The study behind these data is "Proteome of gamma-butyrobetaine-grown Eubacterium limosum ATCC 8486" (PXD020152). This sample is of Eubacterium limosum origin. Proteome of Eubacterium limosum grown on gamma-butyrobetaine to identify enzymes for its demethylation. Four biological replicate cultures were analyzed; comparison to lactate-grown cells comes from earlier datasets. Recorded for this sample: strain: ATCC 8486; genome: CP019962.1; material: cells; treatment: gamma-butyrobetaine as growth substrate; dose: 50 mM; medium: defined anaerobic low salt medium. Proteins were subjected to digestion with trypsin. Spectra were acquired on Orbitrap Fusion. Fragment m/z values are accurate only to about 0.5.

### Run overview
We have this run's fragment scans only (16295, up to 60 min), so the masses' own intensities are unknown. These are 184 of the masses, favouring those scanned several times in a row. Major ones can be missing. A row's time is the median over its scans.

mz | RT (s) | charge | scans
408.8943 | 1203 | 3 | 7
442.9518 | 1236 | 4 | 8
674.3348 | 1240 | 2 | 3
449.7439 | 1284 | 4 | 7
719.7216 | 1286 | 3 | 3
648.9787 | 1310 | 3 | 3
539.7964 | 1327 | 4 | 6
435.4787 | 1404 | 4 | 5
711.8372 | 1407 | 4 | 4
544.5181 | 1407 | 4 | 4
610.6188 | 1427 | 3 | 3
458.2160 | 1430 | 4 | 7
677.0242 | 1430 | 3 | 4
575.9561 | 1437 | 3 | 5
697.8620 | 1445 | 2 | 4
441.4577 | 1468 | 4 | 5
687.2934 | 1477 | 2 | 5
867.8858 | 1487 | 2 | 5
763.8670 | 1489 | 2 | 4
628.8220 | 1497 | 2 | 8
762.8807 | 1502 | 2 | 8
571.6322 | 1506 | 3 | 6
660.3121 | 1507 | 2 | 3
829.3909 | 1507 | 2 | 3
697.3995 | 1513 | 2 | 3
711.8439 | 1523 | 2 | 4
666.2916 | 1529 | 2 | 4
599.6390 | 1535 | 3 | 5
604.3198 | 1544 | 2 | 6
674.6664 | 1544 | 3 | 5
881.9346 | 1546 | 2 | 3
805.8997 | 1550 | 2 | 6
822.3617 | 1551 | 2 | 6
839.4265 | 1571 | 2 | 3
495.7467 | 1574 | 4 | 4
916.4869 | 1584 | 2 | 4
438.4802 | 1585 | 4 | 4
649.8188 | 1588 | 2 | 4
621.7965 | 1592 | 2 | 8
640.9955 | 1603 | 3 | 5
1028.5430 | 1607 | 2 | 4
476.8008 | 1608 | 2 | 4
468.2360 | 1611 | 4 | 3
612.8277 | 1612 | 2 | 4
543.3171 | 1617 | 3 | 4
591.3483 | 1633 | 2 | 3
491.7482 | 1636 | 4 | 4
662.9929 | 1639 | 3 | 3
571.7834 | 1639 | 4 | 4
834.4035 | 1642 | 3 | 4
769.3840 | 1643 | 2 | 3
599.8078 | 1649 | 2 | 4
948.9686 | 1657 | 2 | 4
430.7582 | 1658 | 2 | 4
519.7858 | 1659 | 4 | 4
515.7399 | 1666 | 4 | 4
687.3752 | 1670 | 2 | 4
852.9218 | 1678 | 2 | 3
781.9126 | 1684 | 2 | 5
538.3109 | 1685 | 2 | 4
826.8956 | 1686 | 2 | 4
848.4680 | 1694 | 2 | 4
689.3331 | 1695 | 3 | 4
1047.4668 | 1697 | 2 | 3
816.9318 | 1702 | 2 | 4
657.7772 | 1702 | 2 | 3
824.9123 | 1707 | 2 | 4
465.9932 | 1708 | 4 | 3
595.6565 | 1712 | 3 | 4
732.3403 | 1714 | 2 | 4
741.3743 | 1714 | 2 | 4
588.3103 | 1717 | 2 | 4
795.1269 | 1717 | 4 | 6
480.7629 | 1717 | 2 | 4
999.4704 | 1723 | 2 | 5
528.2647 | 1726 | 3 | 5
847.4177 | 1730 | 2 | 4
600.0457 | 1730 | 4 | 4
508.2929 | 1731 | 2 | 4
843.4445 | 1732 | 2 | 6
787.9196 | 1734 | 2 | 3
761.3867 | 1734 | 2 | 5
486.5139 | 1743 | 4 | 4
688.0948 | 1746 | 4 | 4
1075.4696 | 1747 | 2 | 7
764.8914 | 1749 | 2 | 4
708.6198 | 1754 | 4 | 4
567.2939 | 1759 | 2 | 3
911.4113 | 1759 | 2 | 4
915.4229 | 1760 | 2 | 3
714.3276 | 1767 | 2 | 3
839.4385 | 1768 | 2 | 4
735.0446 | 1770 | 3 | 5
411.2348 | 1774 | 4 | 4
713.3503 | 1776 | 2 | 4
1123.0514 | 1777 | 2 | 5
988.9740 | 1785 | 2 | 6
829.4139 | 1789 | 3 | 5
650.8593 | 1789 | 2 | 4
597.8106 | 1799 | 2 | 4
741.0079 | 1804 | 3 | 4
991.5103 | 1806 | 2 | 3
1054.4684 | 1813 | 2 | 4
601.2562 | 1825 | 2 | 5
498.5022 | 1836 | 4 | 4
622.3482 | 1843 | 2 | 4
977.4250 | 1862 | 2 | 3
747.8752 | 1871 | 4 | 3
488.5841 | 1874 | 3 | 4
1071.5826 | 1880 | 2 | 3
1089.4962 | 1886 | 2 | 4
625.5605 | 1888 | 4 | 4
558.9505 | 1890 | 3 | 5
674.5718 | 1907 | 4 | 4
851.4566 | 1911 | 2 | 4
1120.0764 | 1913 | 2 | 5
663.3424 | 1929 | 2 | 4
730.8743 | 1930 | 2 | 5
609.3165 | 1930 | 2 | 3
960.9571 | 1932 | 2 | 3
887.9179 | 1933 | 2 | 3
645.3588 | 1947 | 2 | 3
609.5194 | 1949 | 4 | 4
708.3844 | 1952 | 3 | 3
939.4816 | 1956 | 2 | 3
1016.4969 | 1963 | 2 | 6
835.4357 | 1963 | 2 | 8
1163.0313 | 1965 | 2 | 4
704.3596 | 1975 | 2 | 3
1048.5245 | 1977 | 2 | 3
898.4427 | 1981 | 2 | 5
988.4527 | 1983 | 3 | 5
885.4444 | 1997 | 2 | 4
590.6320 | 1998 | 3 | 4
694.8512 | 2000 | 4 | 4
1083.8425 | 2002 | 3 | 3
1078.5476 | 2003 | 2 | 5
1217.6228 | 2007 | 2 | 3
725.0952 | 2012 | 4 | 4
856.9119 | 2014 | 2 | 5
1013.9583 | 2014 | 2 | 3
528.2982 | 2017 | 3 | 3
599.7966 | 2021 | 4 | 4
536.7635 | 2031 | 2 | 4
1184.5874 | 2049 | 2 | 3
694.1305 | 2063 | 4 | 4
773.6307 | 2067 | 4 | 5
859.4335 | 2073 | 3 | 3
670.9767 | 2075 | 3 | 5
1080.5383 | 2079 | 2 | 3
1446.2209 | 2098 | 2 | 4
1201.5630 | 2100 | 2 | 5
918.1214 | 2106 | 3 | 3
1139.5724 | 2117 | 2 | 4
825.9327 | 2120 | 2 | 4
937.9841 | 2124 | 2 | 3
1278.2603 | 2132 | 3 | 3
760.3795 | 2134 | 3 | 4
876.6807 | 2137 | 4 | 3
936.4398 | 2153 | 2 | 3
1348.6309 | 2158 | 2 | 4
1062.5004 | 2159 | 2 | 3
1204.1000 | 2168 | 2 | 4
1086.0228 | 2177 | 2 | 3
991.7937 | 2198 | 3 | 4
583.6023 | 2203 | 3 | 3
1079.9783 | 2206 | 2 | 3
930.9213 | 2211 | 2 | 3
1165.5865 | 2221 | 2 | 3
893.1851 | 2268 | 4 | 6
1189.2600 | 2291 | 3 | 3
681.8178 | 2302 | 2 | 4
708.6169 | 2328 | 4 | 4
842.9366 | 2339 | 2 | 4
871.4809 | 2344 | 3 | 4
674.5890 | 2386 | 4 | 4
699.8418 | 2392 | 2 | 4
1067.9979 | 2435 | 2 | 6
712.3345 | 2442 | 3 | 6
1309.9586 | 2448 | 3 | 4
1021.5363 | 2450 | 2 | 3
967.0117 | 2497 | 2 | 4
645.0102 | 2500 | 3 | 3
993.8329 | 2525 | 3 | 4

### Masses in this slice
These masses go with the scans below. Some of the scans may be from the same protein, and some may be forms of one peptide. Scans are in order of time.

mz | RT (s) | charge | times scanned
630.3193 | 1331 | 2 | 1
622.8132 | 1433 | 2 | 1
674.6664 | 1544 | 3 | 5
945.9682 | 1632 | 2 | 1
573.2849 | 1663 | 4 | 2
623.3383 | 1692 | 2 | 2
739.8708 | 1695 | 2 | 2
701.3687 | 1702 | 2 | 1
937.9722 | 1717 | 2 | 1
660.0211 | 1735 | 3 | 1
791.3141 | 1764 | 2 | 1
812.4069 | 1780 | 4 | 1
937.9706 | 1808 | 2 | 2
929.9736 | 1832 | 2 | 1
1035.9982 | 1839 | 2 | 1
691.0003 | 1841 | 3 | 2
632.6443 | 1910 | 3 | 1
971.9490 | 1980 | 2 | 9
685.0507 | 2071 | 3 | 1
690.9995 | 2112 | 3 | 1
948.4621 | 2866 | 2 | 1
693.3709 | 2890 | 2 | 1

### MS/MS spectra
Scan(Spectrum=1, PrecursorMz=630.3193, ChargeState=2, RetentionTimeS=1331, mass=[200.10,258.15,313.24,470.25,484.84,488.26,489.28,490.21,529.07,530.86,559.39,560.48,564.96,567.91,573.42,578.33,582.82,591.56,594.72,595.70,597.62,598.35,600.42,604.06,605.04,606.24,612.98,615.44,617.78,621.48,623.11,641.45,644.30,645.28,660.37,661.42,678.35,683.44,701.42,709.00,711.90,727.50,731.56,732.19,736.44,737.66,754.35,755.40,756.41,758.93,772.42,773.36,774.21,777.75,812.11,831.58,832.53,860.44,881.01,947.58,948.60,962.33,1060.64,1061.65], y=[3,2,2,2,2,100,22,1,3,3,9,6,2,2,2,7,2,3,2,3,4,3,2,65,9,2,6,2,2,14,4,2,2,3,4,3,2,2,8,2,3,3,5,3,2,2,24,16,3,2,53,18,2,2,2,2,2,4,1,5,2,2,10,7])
Marked peaks:
| m/z | ion |
|---|---|
| 488.26 | y4 |
| 559.39 | y5 |
| 660.37 | y6 |
| 731.56 | y7 |
| 860.44 | y8 |
| 947.58 | y9 |
| 1060.64 | y10 |
| 530.86 | y10 2+ |
| 200.10 | b2 |
| 600.42 | b6 |
| 701.42 | b7 |
| 772.42 | b8 |
| 683.44 | b7-H2O |
| 754.35 | b8-H2O |
| 621.48 | parent-H2O 2+ |
| 489.28 | y4 iso1 |
| 773.36 | b8 iso1 |
| 1061.65 | y10 iso1 |
Putative peptide: AQLSEATAPPM[+15.9949]K [confident, 99%]
Source protein: Acetyl-CoA decarbonylase/synthase complex subunit gamma (acsC, A0AAC9W2C6)

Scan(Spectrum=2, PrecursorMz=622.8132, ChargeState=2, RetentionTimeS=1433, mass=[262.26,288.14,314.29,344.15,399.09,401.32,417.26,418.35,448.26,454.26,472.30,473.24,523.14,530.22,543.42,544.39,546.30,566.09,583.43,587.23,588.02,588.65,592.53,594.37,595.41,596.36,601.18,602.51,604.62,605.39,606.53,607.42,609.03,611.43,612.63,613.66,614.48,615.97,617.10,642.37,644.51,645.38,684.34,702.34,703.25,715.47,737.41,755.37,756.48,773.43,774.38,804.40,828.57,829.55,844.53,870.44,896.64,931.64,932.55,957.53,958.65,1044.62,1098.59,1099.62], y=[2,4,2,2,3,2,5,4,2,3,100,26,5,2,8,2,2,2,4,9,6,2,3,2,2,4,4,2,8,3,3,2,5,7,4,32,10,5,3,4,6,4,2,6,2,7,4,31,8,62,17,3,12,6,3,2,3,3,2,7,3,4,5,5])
Marked peaks:
| m/z | ion |
|---|---|
| 472.30 | y4 |
| 543.42 | y5 |
| 644.51 | y6 |
| 715.47 | y7 |
| 844.53 | y8 |
| 931.64 | y9 |
| 1044.62 | y10 |
| 587.23 | y11 2+ |
| 401.32 | b4 |
| 702.34 | b7 |
| 773.43 | b8 |
| 870.44 | b9 |
| 1098.59 | b11 |
| 454.26 | y4-H2O |
| 583.43 | b6-H2O |
| 684.34 | b7-H2O |
| 755.37 | b8-H2O |
| 613.66 | parent-H2O 2+ |
| 473.24 | y4 iso1 |
| 544.39 | y5 iso1 |
| 703.25 | b7 iso1 |
| 774.38 | b8 iso1 |
| 932.55 | y9 iso1 |
Putative peptide: AQ[+0.9840]LSEATAPPMK [confident, 98%]
Source protein: Acetyl-CoA decarbonylase/synthase complex subunit gamma (acsC, A0AAC9W2C6)

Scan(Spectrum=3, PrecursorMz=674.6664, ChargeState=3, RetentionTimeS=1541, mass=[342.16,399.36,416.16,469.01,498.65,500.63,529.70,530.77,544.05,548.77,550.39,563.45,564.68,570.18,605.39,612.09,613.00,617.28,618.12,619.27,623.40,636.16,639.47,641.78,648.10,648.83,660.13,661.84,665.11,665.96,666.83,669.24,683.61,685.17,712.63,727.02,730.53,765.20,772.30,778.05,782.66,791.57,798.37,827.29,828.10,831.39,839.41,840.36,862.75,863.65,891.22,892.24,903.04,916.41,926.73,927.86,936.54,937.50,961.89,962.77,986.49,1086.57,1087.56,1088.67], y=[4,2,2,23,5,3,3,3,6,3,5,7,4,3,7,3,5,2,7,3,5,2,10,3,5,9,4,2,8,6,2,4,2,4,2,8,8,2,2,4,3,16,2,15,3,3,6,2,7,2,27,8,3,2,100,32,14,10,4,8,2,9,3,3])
Marked peaks:
| m/z | ion |
|---|---|
| 563.45 | y5 |
| 839.41 | y7 |
| 936.54 | y8 |
| 469.01 | y8 2+ |
| 548.77 | y9 2+ |
| 613.00 | y10 2+ |
| 727.02 | y12 2+ |
| 791.57 | y13 2+ |
| 827.29 | y14 2+ |
| 891.22 | y16 2+ |
| 926.73 | y17 2+ |
| 798.37 | b9 |
| 1086.57 | b11 |
| 730.53 | b14 2+ |
| 903.04 | b17 2+ |
| 840.36 | y7 iso1 |
| 937.50 | y8 iso1 |
| 1087.56 | b11 iso1 |
Putative peptide: VAAGAAEIDKC[+57.0215]PYITDEAK [confident, 99%]
Source protein: Acetyl-CoA decarbonylase/synthase complex subunit gamma (acsC, A0AAC9W2C6)

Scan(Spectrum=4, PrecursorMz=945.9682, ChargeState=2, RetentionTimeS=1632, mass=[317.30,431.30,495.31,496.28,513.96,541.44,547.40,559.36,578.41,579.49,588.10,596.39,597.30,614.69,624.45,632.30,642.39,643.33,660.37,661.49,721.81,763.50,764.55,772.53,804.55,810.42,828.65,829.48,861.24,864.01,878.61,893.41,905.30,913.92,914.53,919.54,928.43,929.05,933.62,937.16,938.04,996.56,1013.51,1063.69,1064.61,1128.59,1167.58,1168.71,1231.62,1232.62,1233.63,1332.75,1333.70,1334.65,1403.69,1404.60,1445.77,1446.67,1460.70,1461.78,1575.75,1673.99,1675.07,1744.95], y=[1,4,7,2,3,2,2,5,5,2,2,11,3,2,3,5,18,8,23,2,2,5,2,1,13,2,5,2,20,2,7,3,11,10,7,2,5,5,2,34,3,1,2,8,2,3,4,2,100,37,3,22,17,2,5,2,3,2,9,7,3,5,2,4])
Marked peaks:
| m/z | ion |
|---|---|
| 317.30 | y3 |
| 763.50 | y7 |
| 878.61 | y8 |
| 1063.69 | y10 |
| 1231.62 | y12 |
| 1332.75 | y13 |
| 1403.69 | y14 |
| 1460.70 | y15 |
| 804.55 | y16 2+ |
| 861.24 | y17 2+ |
| 431.30 | b4 |
| 559.36 | b6 |
| 660.37 | b7 |
| 828.65 | b9 |
| 1013.51 | b11 |
| 1128.59 | b12 |
| 1445.77 | b15 |
| 1673.99 | b17 |
| 1744.95 | b18 |
| 541.44 | b6-H2O |
| 642.39 | b7-H2O |
| 996.56 | b11-NH3 |
| 632.30 | a7 |
| 914.53 | a10 |
| 937.16 | parent-H2O 2+ |
| 643.33 | b7-H2O iso1 |
| 661.49 | b7 iso1 |
| 764.55 | y7 iso1 |
| 829.48 | b9 iso1 |
| 1064.61 | y10 iso1 |
| 1232.62 | y12 iso1 |
| 1333.70 | y13 iso1 |
| 1404.60 | y14 iso1 |
| 1446.67 | b15 iso1 |
| 1461.78 | y15 iso1 |
| 1675.07 | b17 iso1 |
Putative peptide: GILM[+15.9949]GATPANADAM[+15.9949]VEVAK [confident, 99%]
Source protein: Acetyl-CoA decarbonylase/synthase complex subunit gamma (acsC, A0AAC9W2C6)

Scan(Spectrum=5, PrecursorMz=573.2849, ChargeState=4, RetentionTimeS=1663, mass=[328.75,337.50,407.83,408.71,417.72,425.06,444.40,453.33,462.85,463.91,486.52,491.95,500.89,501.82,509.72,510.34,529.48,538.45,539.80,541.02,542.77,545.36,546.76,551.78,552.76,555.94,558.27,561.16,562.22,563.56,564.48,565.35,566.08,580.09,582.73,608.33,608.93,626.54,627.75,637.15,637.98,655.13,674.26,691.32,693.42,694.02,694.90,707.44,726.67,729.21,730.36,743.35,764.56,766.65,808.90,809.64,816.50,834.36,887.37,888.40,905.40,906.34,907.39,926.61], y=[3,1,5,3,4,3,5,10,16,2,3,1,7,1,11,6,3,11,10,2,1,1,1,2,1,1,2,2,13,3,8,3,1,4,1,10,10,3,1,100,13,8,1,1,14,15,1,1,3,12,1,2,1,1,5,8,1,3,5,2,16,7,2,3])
Marked peaks:
| m/z | ion |
|---|---|
| 608.33 | y10 2+ |
| 637.15 | y11 2+ |
| 693.42 | y12 2+ |
| 462.85 | y12 3+ |
| 729.21 | y13 2+ |
| 808.90 | y14 2+ |
| 539.80 | y14 3+ |
| 444.40 | b5 |
| 834.36 | b8 |
| 905.40 | b9 |
| 453.33 | b9 2+ |
| 509.72 | b10 2+ |
| 538.45 | b11 2+ |
| 887.37 | b9-H2O |
| 888.40 | b9-H2O iso1 |
| 906.34 | b9 iso1 |
Putative peptide: IGTGDTEC[+57.0215]ALGGETVLFRHEK [confident, 99%]
Source protein: Acetyl-CoA decarbonylase/synthase complex subunit gamma (acsC, A0AAC9W2C6)

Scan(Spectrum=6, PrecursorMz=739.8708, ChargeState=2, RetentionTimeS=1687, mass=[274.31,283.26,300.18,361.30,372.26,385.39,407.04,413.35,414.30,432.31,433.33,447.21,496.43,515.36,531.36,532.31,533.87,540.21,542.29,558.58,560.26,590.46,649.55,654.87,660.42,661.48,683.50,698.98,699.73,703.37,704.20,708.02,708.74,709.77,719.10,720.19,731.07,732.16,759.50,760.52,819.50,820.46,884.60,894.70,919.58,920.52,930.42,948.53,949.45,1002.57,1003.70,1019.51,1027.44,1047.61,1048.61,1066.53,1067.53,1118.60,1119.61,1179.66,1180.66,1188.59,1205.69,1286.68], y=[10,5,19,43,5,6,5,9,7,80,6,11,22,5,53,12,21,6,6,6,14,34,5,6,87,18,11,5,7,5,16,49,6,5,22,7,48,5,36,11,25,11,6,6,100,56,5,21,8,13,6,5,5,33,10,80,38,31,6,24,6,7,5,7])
Marked peaks:
| m/z | ion |
|---|---|
| 274.31 | y2 |
| 361.30 | y3 |
| 432.31 | y4 |
| 531.36 | y5 |
| 660.42 | y6 |
| 759.50 | y7 |
| 919.58 | y8 |
| 1066.53 | y9 |
| 533.87 | y9 2+ |
| 1179.66 | y10 |
| 590.46 | y10 2+ |
| 654.87 | y11 2+ |
| 683.50 | y12 2+ |
| 300.18 | b3 |
| 413.35 | b4 |
| 560.26 | b5 |
| 819.50 | b7 |
| 948.53 | b8 |
| 1047.61 | b9 |
| 1118.60 | b10 |
| 1205.69 | b11 |
| 542.29 | b5-H2O |
| 703.37 | b6-NH3 |
| 930.42 | b8-H2O |
| 1188.59 | b11-NH3 |
| 1286.68 | b12-H2O |
| 385.39 | a4 |
| 1019.51 | a9 |
| 731.07 | parent-H2O 2+ |
| 433.33 | y4 iso1 |
| 661.48 | y6 iso1 |
| 760.52 | y7 iso1 |
| 820.46 | b7 iso1 |
| 920.52 | y8 iso1 |
| 949.45 | b8 iso1 |
| 1048.61 | b9 iso1 |
| 1067.53 | y9 iso1 |
| 1119.61 | b10 iso1 |
| 1180.66 | y10 iso1 |
Putative peptide: IGELM[+15.9949]C[+57.0215]VEVASVR [confident, 99%]
Source protein: Acetyl-CoA decarbonylase/synthase complex subunit gamma (acsC, A0AAC9W2C6)

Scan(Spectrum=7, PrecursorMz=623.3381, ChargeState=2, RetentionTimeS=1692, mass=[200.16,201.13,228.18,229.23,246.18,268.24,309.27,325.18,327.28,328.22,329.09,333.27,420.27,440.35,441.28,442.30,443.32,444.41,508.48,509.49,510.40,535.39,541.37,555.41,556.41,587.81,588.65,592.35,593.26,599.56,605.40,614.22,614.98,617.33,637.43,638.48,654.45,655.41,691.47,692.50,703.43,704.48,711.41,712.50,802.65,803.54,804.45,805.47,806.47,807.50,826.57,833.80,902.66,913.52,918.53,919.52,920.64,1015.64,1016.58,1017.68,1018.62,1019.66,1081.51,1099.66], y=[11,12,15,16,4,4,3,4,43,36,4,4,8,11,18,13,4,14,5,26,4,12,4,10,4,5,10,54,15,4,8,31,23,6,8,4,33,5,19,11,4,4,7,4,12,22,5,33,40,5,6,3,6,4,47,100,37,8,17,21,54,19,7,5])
Marked peaks:
| m/z | ion |
|---|---|
| 246.18 | y2 |
| 333.27 | y3 |
| 420.27 | y4 |
| 535.39 | y5 |
| 592.35 | y6 |
| 691.47 | y7 |
| 806.47 | y8 |
| 919.52 | y9 |
| 1018.62 | y10 |
| 228.18 | b2 |
| 327.28 | b3 |
| 440.35 | b4 |
| 555.41 | b5 |
| 654.45 | b6 |
| 711.41 | b7 |
| 826.57 | b8 |
| 913.52 | b9 |
| 1099.66 | b11 |
| 229.23 | y2-NH3 |
| 309.27 | b3-H2O |
| 637.43 | b6-NH3 |
| 200.16 | a2 |
| 614.22 | parent-H2O 2+ |
| 556.41 | b5 iso1 |
| 593.26 | y6 iso1 |
| 638.48 | b6-NH3 iso1 |
| 655.41 | b6 iso1 |
| 712.50 | b7 iso1 |
| 807.50 | y8 iso1 |
| 920.64 | y9 iso1 |
| 1019.66 | y10 iso1 |
Putative peptide: NLVLN[+0.9840]VGDSSVK [probable, 85%]; N[+0.9840]LVLNVGDSSVK [unlikely, 10%]
The peaks do not settle the modification site.
Source protein: Acetyl-CoA decarbonylase/synthase complex subunit gamma (acsC, A0AAC9W2C6)

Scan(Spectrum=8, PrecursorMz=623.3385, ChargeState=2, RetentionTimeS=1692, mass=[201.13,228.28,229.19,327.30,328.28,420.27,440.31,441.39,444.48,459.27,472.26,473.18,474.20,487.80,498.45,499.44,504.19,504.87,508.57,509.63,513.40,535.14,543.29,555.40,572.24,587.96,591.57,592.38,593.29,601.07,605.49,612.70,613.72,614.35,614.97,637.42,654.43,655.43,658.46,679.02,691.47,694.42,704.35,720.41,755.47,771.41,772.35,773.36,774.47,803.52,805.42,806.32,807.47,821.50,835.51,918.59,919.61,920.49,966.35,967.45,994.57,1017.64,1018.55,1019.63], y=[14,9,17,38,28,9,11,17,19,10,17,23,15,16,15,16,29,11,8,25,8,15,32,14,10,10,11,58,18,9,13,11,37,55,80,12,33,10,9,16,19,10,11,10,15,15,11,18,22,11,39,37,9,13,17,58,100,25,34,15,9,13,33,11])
Same precursor as scan 7 and at about the same time. Recurring here: that scan's b4, b5, b6, y4, y6, y7, y9 and y10.
Marked peaks:
| m/z | ion |
|---|---|
| 420.27 | y4 |
| 592.38 | y6 |
| 691.47 | y7 |
| 919.61 | y9 |
| 1018.55 | y10 |
| 327.30 | b3 |
| 440.31 | b4 |
| 555.40 | b5 |
| 654.43 | b6 |
| 229.19 | y2-NH3 |
| 637.42 | b6-NH3 |
| 694.42 | b7-NH3 |
| 228.28 | b2 or y2-H2O |
| 614.35 | parent-H2O 2+ |
| 593.29 | y6 iso1 |
| 655.43 | b6 iso1 |
| 920.49 | y9 iso1 |
| 1019.63 | y10 iso1 |
Putative peptide: NLVLN[+0.9840]VGDSSVK [likely, 65%]; N[+0.9840]LVLNVGDSSVK [unlikely, 30%]
The peaks do not settle the modification site.
Source protein: Acetyl-CoA decarbonylase/synthase complex subunit gamma (acsC, A0AAC9W2C6)

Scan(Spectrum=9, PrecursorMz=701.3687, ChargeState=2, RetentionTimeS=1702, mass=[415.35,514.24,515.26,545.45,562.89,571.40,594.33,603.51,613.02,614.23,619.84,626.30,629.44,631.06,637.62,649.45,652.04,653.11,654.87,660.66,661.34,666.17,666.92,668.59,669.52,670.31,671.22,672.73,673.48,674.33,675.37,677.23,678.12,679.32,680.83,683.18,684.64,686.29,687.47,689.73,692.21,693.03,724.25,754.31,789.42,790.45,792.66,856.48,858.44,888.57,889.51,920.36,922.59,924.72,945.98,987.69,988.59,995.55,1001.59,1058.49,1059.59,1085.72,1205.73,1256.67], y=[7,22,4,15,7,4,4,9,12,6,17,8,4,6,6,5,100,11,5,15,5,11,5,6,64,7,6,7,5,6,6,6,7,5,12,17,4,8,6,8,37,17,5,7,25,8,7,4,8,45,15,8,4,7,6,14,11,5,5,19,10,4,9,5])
Marked peaks:
| m/z | ion |
|---|---|
| 545.45 | y5 |
| 660.66 | y6 |
| 789.42 | y7 |
| 888.57 | y8 |
| 987.69 | y9 |
| 1058.49 | y10 |
| 1205.73 | y11 |
| 603.51 | y11 2+ |
| 652.04 | y12 2+ |
| 415.35 | b4 |
| 514.24 | b5 |
| 1085.72 | b10 |
| 692.21 | parent-H2O 2+ |
| 515.26 | b5 iso1 |
| 790.45 | y7 iso1 |
| 889.51 | y8 iso1 |
| 988.59 | y9 iso1 |
| 1059.59 | y10 iso1 |
Putative peptide: VPM[+15.9949]AVVEDVEVAK [confident, 99%]
Source protein: Acetyl-CoA decarbonylase/synthase complex subunit gamma (acsC, A0AAC9W2C6)

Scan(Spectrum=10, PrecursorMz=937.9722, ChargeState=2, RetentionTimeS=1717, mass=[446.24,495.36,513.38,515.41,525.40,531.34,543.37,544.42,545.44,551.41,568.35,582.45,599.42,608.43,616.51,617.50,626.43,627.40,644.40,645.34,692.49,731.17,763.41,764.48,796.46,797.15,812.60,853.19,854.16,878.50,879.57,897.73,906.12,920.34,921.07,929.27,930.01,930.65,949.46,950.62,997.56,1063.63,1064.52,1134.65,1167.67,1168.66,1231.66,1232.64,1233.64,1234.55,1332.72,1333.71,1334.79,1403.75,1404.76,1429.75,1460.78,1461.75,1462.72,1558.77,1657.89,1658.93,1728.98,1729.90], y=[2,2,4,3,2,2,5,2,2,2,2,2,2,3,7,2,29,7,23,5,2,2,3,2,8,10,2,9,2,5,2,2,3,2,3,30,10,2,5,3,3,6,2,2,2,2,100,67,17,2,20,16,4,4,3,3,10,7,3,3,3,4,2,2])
Relative to scan 4, this peptide measures about 15.99 Da lighter. Recurring here: that scan's y7, y8, y10, y12, y13, y14 and y15. Shifted by that mass: that scan's b6 to 543.37, b7 to 644.40, b11 to 997.56, b15 to 1429.75, b17 to 1657.89.
Marked peaks:
| m/z | ion |
|---|---|
| 446.24 | y4 |
| 545.44 | y5 |
| 692.49 | y6 |
| 763.41 | y7 |
| 878.50 | y8 |
| 949.46 | y9 |
| 1063.63 | y10 |
| 1134.65 | y11 |
| 1231.66 | y12 |
| 1332.72 | y13 |
| 1403.75 | y14 |
| 1460.78 | y15 |
| 796.46 | y16 2+ |
| 853.19 | y17 2+ |
| 543.37 | b6 |
| 644.40 | b7 |
| 997.56 | b11 |
| 1429.75 | b15 |
| 1558.77 | b16 |
| 1657.89 | b17 |
| 1728.98 | b18 |
| 525.40 | b6-H2O |
| 626.43 | b7-H2O |
| 515.41 | a6 |
| 929.27 | parent-H2O 2+ |
| 544.42 | b6 iso1 |
| 645.34 | b7 iso1 |
| 879.57 | y8 iso1 |
| 950.62 | y9 iso1 |
| 1064.52 | y10 iso1 |
| 1232.64 | y12 iso1 |
| 1333.71 | y13 iso1 |
| 1404.76 | y14 iso1 |
| 1461.75 | y15 iso1 |
| 1658.93 | b17 iso1 |
| 1729.90 | b18 iso1 |
Putative peptide: GILMGATPANADAM[+15.9949]VEVAK [confident, 99%]
Source protein: Acetyl-CoA decarbonylase/synthase complex subunit gamma (acsC, A0AAC9W2C6)

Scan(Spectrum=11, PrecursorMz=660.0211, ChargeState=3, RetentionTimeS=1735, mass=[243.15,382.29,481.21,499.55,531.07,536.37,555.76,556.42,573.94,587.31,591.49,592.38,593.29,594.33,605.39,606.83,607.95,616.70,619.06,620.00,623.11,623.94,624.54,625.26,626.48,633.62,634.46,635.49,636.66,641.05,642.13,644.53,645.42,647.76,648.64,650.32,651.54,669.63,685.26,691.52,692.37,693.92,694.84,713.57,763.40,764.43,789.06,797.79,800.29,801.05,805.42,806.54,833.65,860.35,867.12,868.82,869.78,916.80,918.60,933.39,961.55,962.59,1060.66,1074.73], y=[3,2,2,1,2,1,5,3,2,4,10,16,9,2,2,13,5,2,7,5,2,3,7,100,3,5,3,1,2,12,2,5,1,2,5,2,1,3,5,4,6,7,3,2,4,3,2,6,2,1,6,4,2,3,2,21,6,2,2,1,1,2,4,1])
Marked peaks:
| m/z | ion |
|---|---|
| 592.38 | y6 |
| 691.52 | y7 |
| 805.42 | y8 |
| 797.79 | y15 2+ |
| 868.82 | y17 2+ |
| 243.15 | b2 |
| 1060.66 | b10 |
| 531.07 | b10 2+ |
| 644.53 | b12 2+ |
| 693.92 | b13 2+ |
| 867.12 | b17 2+ |
| 916.80 | b18 2+ |
Putative peptide: IEAAGYKN[+0.9840]LVLNVGDSSVK [probable, 95%]
Source protein: Acetyl-CoA decarbonylase/synthase complex subunit gamma (acsC, A0AAC9W2C6)

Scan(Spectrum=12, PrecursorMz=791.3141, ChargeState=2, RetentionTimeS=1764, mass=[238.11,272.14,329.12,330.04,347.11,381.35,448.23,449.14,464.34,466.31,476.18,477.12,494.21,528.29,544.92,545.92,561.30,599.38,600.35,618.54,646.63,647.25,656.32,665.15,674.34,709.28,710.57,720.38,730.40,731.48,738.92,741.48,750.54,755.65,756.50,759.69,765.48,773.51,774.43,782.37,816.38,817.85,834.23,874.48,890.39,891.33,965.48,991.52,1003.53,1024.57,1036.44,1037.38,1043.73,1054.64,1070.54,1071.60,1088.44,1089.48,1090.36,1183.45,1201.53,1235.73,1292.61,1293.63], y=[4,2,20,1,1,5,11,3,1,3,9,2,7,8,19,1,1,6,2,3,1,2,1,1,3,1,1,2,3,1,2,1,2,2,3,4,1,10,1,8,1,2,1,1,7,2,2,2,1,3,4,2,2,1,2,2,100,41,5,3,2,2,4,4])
Marked peaks:
| m/z | ion |
|---|---|
| 381.35 | y3 |
| 528.29 | y4 |
| 599.38 | y5 |
| 730.40 | y6 |
| 890.39 | y7 |
| 991.52 | y8 |
| 1088.44 | y9 |
| 544.92 | y9 2+ |
| 618.54 | y10 2+ |
| 1292.61 | y11 |
| 494.21 | b4 |
| 1201.53 | b10 |
| 1070.54 | y9-H2O |
| 272.14 | b2-H2O |
| 329.12 | b3-H2O |
| 476.18 | b4-H2O |
| 674.34 | b6-H2O |
| 1036.44 | b9-H2O |
| 1183.45 | b10-H2O |
| 466.31 | a4 |
| 782.37 | parent-H2O 2+ |
| 477.12 | b4-H2O iso1 |
| 600.35 | y5 iso1 |
| 731.48 | y6 iso1 |
| 891.33 | y7 iso1 |
| 1037.38 | b9-H2O iso1 |
| 1089.48 | y9 iso1 |
Putative peptide: EC[+57.0215]GFPTC[+57.0215]MAFSM[+15.9949]K [confident, 99%]
Source protein: Acetyl-CoA decarbonylase/synthase complex subunit gamma (acsC, A0AAC9W2C6)

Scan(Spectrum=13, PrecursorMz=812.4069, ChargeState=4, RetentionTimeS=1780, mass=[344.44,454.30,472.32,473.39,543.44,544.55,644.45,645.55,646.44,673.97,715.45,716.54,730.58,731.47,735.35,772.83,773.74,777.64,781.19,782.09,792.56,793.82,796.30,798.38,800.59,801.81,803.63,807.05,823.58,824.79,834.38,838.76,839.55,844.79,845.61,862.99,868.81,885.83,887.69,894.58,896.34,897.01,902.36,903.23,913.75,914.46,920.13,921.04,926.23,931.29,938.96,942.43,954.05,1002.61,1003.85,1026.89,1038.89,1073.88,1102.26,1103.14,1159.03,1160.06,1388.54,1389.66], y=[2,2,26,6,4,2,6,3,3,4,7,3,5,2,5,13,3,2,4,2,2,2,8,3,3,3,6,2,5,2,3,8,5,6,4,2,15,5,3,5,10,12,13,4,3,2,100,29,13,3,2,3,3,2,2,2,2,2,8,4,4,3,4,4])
Against scan 2, the neutral mass is about 2001.99 Da heavier. The peaks in common include scan 2's y4, y5, y6 and y7.
Marked peaks:
| m/z | ion |
|---|---|
| 472.32 | y4 |
| 543.44 | y5 |
| 644.45 | y6 |
| 715.45 | y7 |
| 798.38 | b9 |
| 781.19 | b15 2+ |
| 838.76 | b16 2+ |
| 1102.26 | b21 2+ |
| 868.81 | b25 3+ |
| 902.36 | b26 3+ |
| 926.23 | b27 3+ |
| 454.30 | y4-H2O |
| 896.34 | b26-H2O 3+ |
| 920.13 | b27-H2O 3+ |
| 772.83 | b22 3+ or b15-NH3 2+ |
| 473.39 | y4 iso1 |
| 645.55 | y6 iso1 |
| 716.54 | y7 iso1 |
Putative peptide: VAAGAAEIDKC[+57.0215]PYITDEAKAQLSEATAPPMK [confident, 99%]
Source protein: Acetyl-CoA decarbonylase/synthase complex subunit gamma (acsC, A0AAC9W2C6)

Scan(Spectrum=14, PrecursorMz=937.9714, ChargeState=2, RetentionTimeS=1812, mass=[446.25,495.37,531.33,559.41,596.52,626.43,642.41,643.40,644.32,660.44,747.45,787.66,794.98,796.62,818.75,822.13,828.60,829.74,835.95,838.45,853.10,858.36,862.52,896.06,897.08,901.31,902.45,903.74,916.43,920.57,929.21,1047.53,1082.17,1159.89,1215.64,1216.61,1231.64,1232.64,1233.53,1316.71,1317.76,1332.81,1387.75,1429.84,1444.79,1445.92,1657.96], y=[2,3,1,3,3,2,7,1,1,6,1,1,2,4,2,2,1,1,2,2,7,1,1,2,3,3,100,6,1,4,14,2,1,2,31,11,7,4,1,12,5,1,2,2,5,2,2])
Relative to scan 4, this peptide measures about 15.99 Da lighter. Recurring here: scan 4's b6 and b7. Moved by the same mass: that scan's y7 to 747.45, y8 to 862.52, y12 to 1215.64, y13 to 1316.71, y15 to 1444.79.
Marked peaks:
| m/z | ion |
|---|---|
| 747.45 | y7 |
| 862.52 | y8 |
| 1215.64 | y12 |
| 1316.71 | y13 |
| 1444.79 | y15 |
| 796.62 | y16 2+ |
| 853.10 | y17 2+ |
| 559.41 | b6 |
| 660.44 | b7 |
| 642.41 | b7-H2O |
| 929.21 | parent-H2O 2+ |
| 643.40 | b7-H2O iso1 |
| 1216.61 | y12 iso1 |
| 1317.76 | y13 iso1 |
| 1445.92 | y15 iso1 |
Putative peptide: GILM[+15.9949]GATPANADAMVEVAK [confident, 99%]
Source protein: Acetyl-CoA decarbonylase/synthase complex subunit gamma (acsC, A0AAC9W2C6)

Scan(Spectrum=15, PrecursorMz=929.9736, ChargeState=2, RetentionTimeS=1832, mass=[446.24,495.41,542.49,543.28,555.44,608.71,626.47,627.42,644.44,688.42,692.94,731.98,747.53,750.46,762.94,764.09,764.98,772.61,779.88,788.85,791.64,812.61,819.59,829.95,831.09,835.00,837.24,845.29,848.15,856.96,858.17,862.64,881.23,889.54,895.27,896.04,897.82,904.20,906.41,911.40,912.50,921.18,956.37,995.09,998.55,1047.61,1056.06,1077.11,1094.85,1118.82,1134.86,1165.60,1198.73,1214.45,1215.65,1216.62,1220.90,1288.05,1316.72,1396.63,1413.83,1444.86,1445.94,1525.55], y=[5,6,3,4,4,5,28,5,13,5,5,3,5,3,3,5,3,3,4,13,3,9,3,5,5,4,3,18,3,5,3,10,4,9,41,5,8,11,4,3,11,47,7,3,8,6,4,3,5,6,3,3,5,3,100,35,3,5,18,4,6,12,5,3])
Against scan 14, the neutral mass is about 16.00 Da lighter. The peaks in common include scan 14's y7, y8, y12, y13 and y15. Shifted by that mass, divided by the ion's charge: scan 14's b6 to 543.28, b7 to 644.44, y16 2+ to 788.85, y17 2+ to 845.29.
Marked peaks:
| m/z | ion |
|---|---|
| 446.24 | y4 |
| 747.53 | y7 |
| 862.64 | y8 |
| 1047.61 | y10 |
| 1118.82 | y11 |
| 1215.65 | y12 |
| 1316.72 | y13 |
| 1444.86 | y15 |
| 788.85 | y16 2+ |
| 845.29 | y17 2+ |
| 543.28 | b6 |
| 644.44 | b7 |
| 812.61 | b9 |
| 1413.83 | b15 |
| 1198.73 | y12-NH3 |
| 626.47 | b7-H2O |
| 1165.60 | b13-H2O |
| 921.18 | parent-H2O 2+ |
| 627.42 | b7-H2O iso1 |
| 1216.62 | y12 iso1 |
| 1445.94 | y15 iso1 |
Putative peptide: GILMGATPANADAMVEVAK [confident, 99%]
Source protein: Acetyl-CoA decarbonylase/synthase complex subunit gamma (acsC, A0AAC9W2C6)

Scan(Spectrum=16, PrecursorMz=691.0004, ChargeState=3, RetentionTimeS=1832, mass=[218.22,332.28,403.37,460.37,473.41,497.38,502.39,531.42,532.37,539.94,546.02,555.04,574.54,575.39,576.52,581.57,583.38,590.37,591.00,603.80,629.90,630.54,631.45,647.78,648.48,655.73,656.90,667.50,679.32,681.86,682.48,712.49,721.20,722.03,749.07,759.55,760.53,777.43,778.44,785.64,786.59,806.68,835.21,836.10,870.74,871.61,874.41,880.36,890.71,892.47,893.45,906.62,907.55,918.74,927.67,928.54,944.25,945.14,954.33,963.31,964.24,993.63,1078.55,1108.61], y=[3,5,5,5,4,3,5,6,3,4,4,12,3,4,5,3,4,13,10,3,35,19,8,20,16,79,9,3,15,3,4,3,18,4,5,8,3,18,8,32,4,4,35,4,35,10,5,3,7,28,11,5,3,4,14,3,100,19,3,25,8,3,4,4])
Marked peaks:
| m/z | ion |
|---|---|
| 218.22 | y2 |
| 575.39 | y5 |
| 777.43 | y7 |
| 892.47 | y8 |
| 1078.55 | y10 |
| 539.94 | y10 2+ |
| 583.38 | y11 2+ |
| 721.20 | y13 2+ |
| 531.42 | b5 |
| 630.54 | b6 |
| 759.55 | b7 |
| 906.62 | b8 |
| 993.63 | b9 |
| 497.38 | b9 2+ |
| 1108.61 | b10 |
| 555.04 | b10 2+ |
| 590.37 | b11 2+ |
| 749.07 | b14 2+ |
| 870.74 | b16 2+ |
| 874.41 | y8-H2O |
| 647.78 | b12 2+ or y12-H2O 2+ |
| 927.67 | b17 2+ or y17-H2O 2+ |
| 532.37 | b5 iso1 |
| 631.45 | b6 iso1 |
| 760.53 | b7 iso1 |
| 778.44 | y7 iso1 |
| 893.45 | y8 iso1 |
| 907.55 | b8 iso1 |
Putative peptide: KALFAVEFSDADSDDEIAK [confident, 99%]
Source protein: Acetyl-CoA decarbonylase/synthase complex subunit gamma (acsC, A0AAC9W2C6)

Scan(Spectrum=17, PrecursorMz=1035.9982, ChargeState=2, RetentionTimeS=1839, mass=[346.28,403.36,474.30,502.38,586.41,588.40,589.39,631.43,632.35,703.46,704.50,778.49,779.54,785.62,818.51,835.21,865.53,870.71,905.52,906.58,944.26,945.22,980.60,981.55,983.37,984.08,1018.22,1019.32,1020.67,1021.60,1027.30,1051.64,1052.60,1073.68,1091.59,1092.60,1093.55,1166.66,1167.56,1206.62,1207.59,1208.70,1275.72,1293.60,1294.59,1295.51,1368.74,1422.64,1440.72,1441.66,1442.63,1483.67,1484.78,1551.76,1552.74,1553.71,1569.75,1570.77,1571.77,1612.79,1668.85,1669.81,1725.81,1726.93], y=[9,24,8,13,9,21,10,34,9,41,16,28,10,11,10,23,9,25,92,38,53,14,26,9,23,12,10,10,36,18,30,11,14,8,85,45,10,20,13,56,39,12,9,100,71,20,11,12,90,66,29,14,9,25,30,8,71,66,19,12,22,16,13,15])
Marked peaks:
| m/z | ion |
|---|---|
| 346.28 | y3 |
| 588.40 | y5 |
| 703.46 | y6 |
| 818.51 | y7 |
| 905.52 | y8 |
| 1020.67 | y9 |
| 1091.59 | y10 |
| 1206.62 | y11 |
| 1293.60 | y12 |
| 1440.72 | y13 |
| 1569.75 | y14 |
| 785.62 | y14 2+ |
| 1668.85 | y15 |
| 835.21 | y15 2+ |
| 870.71 | y16 2+ |
| 944.26 | y17 2+ |
| 403.36 | b4 |
| 502.38 | b5 |
| 631.43 | b6 |
| 778.49 | b7 |
| 865.53 | b8 |
| 980.60 | b9 |
| 1051.64 | b10 |
| 1166.66 | b11 |
| 1368.74 | b13 |
| 1483.67 | b14 |
| 1612.79 | b15 |
| 1725.81 | b16 |
| 1275.72 | y12-H2O |
| 1551.76 | y14-H2O |
| 1552.74 | y14-NH3 |
| 474.30 | a5 |
| 1027.30 | parent-H2O 2+ |
| 589.39 | y5 iso1 |
| 632.35 | b6 iso1 |
| 704.50 | y6 iso1 |
| 779.54 | b7 iso1 |
| 906.58 | y8 iso1 |
| 981.55 | b9 iso1 |
| 1021.60 | y9 iso1 |
| 1092.60 | y10 iso1 |
| 1167.56 | b11 iso1 |
| 1207.59 | y11 iso1 |
| 1294.59 | y12 iso1 |
| 1441.66 | y13 iso1 |
| 1484.78 | b14 iso1 |
| 1553.71 | y14-NH3 iso1 |
| 1570.77 | y14 iso1 |
| 1669.81 | y15 iso1 |
| 1726.93 | b16 iso1 |
Putative peptide: ALFAVEFSDADSDDEIAKK [confident, 99%]
Source protein: Acetyl-CoA decarbonylase/synthase complex subunit gamma (acsC, A0AAC9W2C6)

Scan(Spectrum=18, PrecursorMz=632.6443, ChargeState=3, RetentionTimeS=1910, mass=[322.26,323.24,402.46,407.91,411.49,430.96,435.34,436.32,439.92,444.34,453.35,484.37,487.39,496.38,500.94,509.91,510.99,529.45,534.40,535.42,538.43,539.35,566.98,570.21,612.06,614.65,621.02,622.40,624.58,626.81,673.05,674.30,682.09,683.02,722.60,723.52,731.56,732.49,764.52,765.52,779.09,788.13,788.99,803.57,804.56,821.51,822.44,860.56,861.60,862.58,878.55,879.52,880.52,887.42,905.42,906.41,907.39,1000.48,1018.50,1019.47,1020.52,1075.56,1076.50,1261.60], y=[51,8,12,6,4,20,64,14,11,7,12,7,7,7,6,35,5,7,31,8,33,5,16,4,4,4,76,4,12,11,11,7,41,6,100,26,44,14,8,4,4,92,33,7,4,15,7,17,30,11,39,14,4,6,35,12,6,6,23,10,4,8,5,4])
Compared with scan 5, the neutral mass is about 394.20 Da lighter. Recurring here: scan 5's b9, b9 2+, b10 2+ and b11 2+. Moved by the same mass, divided by the ion's charge: scan 5's y10 2+ to 411.49 (y7 2+ here), y11 2+ to 439.92 (y8 2+ here), y12 2+ to 496.38 (y9 2+ here), y14 2+ to 612.06 (y11 2+ here).
Marked peaks:
| m/z | ion |
|---|---|
| 322.26 | y2 |
| 435.34 | y3 |
| 534.40 | y4 |
| 764.52 | y6 |
| 821.51 | y7 |
| 411.49 | y7 2+ |
| 878.55 | y8 |
| 439.92 | y8 2+ |
| 496.38 | y9 2+ |
| 612.06 | y11 2+ |
| 674.30 | b7 |
| 905.42 | b9 |
| 453.35 | b9 2+ |
| 1018.50 | b10 |
| 509.91 | b10 2+ |
| 1075.56 | b11 |
| 538.43 | b11 2+ |
| 566.98 | b12 2+ |
| 1261.60 | b13 |
| 682.09 | b14 2+ |
| 731.56 | b15 2+ |
| 788.13 | b16 2+ |
| 861.60 | b17 2+ |
| 803.57 | y7-H2O |
| 860.56 | y8-H2O |
| 487.39 | y9-H2O 2+ |
| 887.42 | b9-H2O |
| 1000.48 | b10-H2O |
| 500.94 | b10-H2O 2+ |
| 529.45 | b11-H2O 2+ |
| 622.40 | b13-H2O 2+ |
| 673.05 | b14-H2O 2+ |
| 722.60 | b15-H2O 2+ |
| 779.09 | b16-H2O 2+ |
| 626.81 | parent-H2O 3+ |
| 436.32 | y3 iso1 |
| 535.42 | y4 iso1 |
| 765.52 | y6 iso1 |
| 804.56 | y7-H2O iso1 |
| 822.44 | y7 iso1 |
| 879.52 | y8 iso1 |
| 906.41 | b9 iso1 |
| 1019.47 | b10 iso1 |
| 1076.50 | b11 iso1 |
Putative peptide: IGTGDTEC[+57.0215]ALGGETVLFR [confident, 99%]
Source protein: Acetyl-CoA decarbonylase/synthase complex subunit gamma (acsC, A0AAC9W2C6)

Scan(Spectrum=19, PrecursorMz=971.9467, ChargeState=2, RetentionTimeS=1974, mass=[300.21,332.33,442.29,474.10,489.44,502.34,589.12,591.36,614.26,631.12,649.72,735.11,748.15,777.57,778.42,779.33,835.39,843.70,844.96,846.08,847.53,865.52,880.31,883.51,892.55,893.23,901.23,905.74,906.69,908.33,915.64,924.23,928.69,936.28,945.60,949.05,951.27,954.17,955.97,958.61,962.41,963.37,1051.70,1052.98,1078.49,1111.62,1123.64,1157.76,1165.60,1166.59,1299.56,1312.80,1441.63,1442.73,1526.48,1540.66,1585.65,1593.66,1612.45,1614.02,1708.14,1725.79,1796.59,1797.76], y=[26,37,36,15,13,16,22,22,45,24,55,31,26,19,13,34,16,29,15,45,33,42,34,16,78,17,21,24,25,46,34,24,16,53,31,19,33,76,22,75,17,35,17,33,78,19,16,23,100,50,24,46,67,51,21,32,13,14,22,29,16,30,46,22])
Against scan 16, the neutral mass is about 128.10 Da lighter. Recurring here: scan 16's y7, y8 and y10. Shifted by that mass: that scan's b6 to 502.34 (b5 here), b9 to 865.52 (b8 here).
Marked peaks:
| m/z | ion |
|---|---|
| 777.57 | y7 |
| 892.55 | y8 |
| 1078.49 | y10 |
| 1165.60 | y11 |
| 1312.80 | y12 |
| 1441.63 | y13 |
| 1540.66 | y14 |
| 880.31 | y16 2+ |
| 332.33 | b3 |
| 502.34 | b5 |
| 865.52 | b8 |
| 1051.70 | b10 |
| 1725.79 | b16 |
| 1593.66 | y15-H2O |
| 847.53 | b8-H2O |
| 962.41 | b9-H2O |
| 1442.73 | y13 iso1 |
Putative peptide: ALFAVEFSDADSDDEIAK [confident, 99%]
Source protein: Acetyl-CoA decarbonylase/synthase complex subunit gamma (acsC, A0AAC9W2C6)

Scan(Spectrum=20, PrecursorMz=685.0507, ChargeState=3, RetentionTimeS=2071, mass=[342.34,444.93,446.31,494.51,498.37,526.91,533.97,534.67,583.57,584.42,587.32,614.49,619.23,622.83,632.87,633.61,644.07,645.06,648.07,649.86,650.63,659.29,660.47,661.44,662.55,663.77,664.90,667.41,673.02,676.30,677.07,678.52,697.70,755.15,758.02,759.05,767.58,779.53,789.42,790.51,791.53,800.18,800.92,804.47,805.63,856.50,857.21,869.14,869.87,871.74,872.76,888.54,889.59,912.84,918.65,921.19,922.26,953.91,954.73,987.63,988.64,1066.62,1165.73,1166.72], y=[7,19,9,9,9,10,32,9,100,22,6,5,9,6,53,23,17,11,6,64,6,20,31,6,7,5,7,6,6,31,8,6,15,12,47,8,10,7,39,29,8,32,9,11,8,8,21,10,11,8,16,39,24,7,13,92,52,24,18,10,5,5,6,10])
Against scan 9, this peptide measures about 651.41 Da heavier. Shared peaks include that scan's y6, y7, y8 and y9. Shifted by that mass: that scan's b4 to 1066.62 (b10 here), b5 to 1165.73 (b11 here).
Marked peaks:
| m/z | ion |
|---|---|
| 446.31 | y4 |
| 660.47 | y6 |
| 789.42 | y7 |
| 888.54 | y8 |
| 444.93 | y8 2+ |
| 987.63 | y9 |
| 494.51 | y9 2+ |
| 644.07 | y12 2+ |
| 800.18 | y15 2+ |
| 856.50 | y16 2+ |
| 921.19 | y17 2+ |
| 614.49 | y17 3+ |
| 342.34 | b3 |
| 767.58 | b7 |
| 498.37 | b9 2+ |
| 1066.62 | b10 |
| 1165.73 | b11 |
| 583.57 | b11 2+ |
| 632.87 | b12 2+ |
| 697.70 | b13 2+ |
| 755.15 | b14 2+ |
| 804.47 | b15 2+ |
| 869.14 | b16 2+ |
| 918.65 | b17 2+ |
| 953.91 | b18 2+ |
| 533.97 | b10 2+ or y15 3+ |
| 661.44 | y6 iso1 |
| 889.59 | y8 iso1 |
| 988.64 | y9 iso1 |
Putative peptide: VIELGRVPMAVVEDVEVAK [confident, 99%]
Source protein: Acetyl-CoA decarbonylase/synthase complex subunit gamma (acsC, A0AAC9W2C6)

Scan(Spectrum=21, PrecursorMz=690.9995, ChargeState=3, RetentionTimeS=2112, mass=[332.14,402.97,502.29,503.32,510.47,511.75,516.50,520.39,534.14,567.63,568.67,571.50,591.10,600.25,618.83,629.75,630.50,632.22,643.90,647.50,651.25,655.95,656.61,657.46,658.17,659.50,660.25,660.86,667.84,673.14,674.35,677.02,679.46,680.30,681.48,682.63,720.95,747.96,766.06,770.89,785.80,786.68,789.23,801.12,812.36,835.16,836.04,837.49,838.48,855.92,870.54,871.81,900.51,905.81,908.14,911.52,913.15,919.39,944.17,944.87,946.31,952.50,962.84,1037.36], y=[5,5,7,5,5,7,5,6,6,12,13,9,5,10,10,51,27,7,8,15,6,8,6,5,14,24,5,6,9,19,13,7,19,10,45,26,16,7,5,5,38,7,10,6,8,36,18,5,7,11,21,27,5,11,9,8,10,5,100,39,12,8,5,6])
Same neutral mass as scan 17, at another charge, but 5 min later. The peaks in common include scan 17's b5, y14 2+, y15 2+, y16 2+ and y17 2+.
Marked peaks:
| m/z | ion |
|---|---|
| 647.50 | y12 2+ |
| 720.95 | y13 2+ |
| 785.80 | y14 2+ |
| 835.16 | y15 2+ |
| 870.54 | y16 2+ |
| 944.17 | y17 2+ |
| 629.75 | y17 3+ |
| 332.14 | b3 |
| 502.29 | b5 |
Putative peptide: ALFAVEFSDADSDDEIAKK [confident, 99%]
Source protein: Acetyl-CoA decarbonylase/synthase complex subunit gamma (acsC, A0AAC9W2C6)

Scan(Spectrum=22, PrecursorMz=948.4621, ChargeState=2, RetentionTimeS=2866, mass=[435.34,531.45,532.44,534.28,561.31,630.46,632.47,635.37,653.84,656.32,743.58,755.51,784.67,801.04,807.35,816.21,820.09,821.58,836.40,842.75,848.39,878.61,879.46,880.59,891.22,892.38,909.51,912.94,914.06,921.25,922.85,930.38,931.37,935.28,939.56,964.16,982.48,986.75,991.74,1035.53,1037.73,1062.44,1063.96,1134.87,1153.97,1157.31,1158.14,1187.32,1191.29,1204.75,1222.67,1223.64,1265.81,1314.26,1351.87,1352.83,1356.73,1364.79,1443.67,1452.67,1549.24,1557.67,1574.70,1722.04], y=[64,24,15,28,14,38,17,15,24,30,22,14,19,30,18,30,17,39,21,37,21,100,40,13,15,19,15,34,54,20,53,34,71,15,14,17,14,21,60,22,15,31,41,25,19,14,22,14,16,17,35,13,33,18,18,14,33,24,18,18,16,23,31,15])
Same neutral mass as scan 18, at another charge, but 16 min later. Shared peaks include scan 18's y3, y4, y7 and y8.
Marked peaks:
| m/z | ion |
|---|---|
| 435.34 | y3 |
| 534.28 | y4 |
| 635.37 | y5 |
| 821.58 | y7 |
| 878.61 | y8 |
| 991.74 | y9 |
| 1062.44 | y10 |
| 1222.67 | y11 |
| 1351.87 | y12 |
| 1452.67 | y13 |
| 784.67 | y14 2+ |
| 1574.70 | b16 |
| 1722.04 | b17 |
| 1204.75 | y11-H2O |
| 656.32 | b7-H2O |
| 1443.67 | b15-H2O |
| 939.56 | parent-H2O 2+ |
| 879.46 | y8 iso1 |
| 1223.64 | y11 iso1 |
| 1352.83 | y12 iso1 |
Putative peptide: IGTGDTEC[+57.0215]ALGGETVLFR [confident, 99%]
Source protein: Acetyl-CoA decarbonylase/synthase complex subunit gamma (acsC, A0AAC9W2C6)

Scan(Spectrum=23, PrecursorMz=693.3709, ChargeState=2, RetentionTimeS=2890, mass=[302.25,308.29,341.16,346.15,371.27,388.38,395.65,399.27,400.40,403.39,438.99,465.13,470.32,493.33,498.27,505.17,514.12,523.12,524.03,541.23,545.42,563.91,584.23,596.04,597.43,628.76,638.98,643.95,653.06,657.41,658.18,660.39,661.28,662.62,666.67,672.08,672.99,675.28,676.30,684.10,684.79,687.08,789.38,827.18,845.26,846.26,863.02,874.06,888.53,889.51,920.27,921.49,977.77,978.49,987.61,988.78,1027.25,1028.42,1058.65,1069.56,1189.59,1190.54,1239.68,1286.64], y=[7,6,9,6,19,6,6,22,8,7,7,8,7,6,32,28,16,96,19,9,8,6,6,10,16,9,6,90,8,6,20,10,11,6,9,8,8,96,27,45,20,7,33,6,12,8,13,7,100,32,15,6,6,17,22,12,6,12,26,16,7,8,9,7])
Against scan 9, the neutral mass is about 16.00 Da lighter. Shared peaks include that scan's y5, y6, y7, y8, y9 and y10. Shifted by that mass, divided by the ion's charge: scan 9's b4 to 399.27, b5 to 498.27, b10 to 1069.56, y11 to 1189.59, y12 2+ to 643.95.
Marked peaks:
| m/z | ion |
|---|---|
| 545.42 | y5 |
| 660.39 | y6 |
| 789.38 | y7 |
| 888.53 | y8 |
| 987.61 | y9 |
| 1058.65 | y10 |
| 1189.59 | y11 |
| 1286.64 | y12 |
| 643.95 | y12 2+ |
| 399.27 | b4 |
| 498.27 | b5 |
| 597.43 | b6 |
| 1069.56 | b10 |
| 1239.68 | b12 |
| 371.27 | a4 |
| 470.32 | a5 |
| 684.10 | parent-H2O 2+ |
| 400.40 | b4 iso1 |
| 889.51 | y8 iso1 |
| 988.78 | y9 iso1 |
Putative peptide: VPMAVVEDVEVAK [confident, 99%]
Source protein: Acetyl-CoA decarbonylase/synthase complex subunit gamma (acsC, A0AAC9W2C6)

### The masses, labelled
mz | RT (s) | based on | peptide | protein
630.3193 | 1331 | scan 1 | AQLSEATAPPM[+15.9949]K | acsC
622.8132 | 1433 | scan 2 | AQ[+0.9840]LSEATAPPMK | acsC
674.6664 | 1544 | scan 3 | VAAGAAEIDKC[+57.0215]PYITDEAK | acsC
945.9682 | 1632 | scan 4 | GILM[+15.9949]GATPANADAM[+15.9949]VEVAK | acsC
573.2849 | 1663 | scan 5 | IGTGDTEC[+57.0215]ALGGETVLFRHEK | acsC
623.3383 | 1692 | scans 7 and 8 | NLVLN[+0.9840]VGDSSVK (site uncertain) | acsC
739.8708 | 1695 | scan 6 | IGELM[+15.9949]C[+57.0215]VEVASVR | acsC
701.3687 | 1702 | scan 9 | VPM[+15.9949]AVVEDVEVAK | acsC
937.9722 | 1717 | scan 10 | GILMGATPANADAM[+15.9949]VEVAK | acsC
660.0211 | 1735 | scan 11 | IEAAGYKN[+0.9840]LVLNVGDSSVK | acsC
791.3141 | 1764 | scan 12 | EC[+57.0215]GFPTC[+57.0215]MAFSM[+15.9949]K | acsC
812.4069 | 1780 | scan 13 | VAAGAAEIDKC[+57.0215]PYITDEAKAQLSEATAPPMK | acsC
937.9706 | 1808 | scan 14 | GILM[+15.9949]GATPANADAMVEVAK | acsC
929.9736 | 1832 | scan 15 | GILMGATPANADAMVEVAK | acsC
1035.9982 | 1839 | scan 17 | ALFAVEFSDADSDDEIAKK | acsC
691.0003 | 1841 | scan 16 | KALFAVEFSDADSDDEIAK | acsC
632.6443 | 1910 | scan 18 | IGTGDTEC[+57.0215]ALGGETVLFR | acsC
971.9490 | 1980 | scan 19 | ALFAVEFSDADSDDEIAK | acsC
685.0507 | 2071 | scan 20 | VIELGRVPMAVVEDVEVAK | acsC
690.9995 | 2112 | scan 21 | ALFAVEFSDADSDDEIAKK | acsC
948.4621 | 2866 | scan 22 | IGTGDTEC[+57.0215]ALGGETVLFR | acsC
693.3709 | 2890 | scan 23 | VPMAVVEDVEVAK | acsC

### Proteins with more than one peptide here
- Scans 1, 2, 3, 4, 5, 6, 7, 8, 9, 10, 11, 12, 13, 14, 15, 16, 17, 18, 19, 20, 21, 22 and 23: 15 peptides of Acetyl-CoA decarbonylase/synthase complex subunit gamma (acsC, A0AAC9W2C6). These scans cover residues 19-62, 66-86, 91-110, 122-134, 149-167, 178-196 and 219-237 of its 448 residues.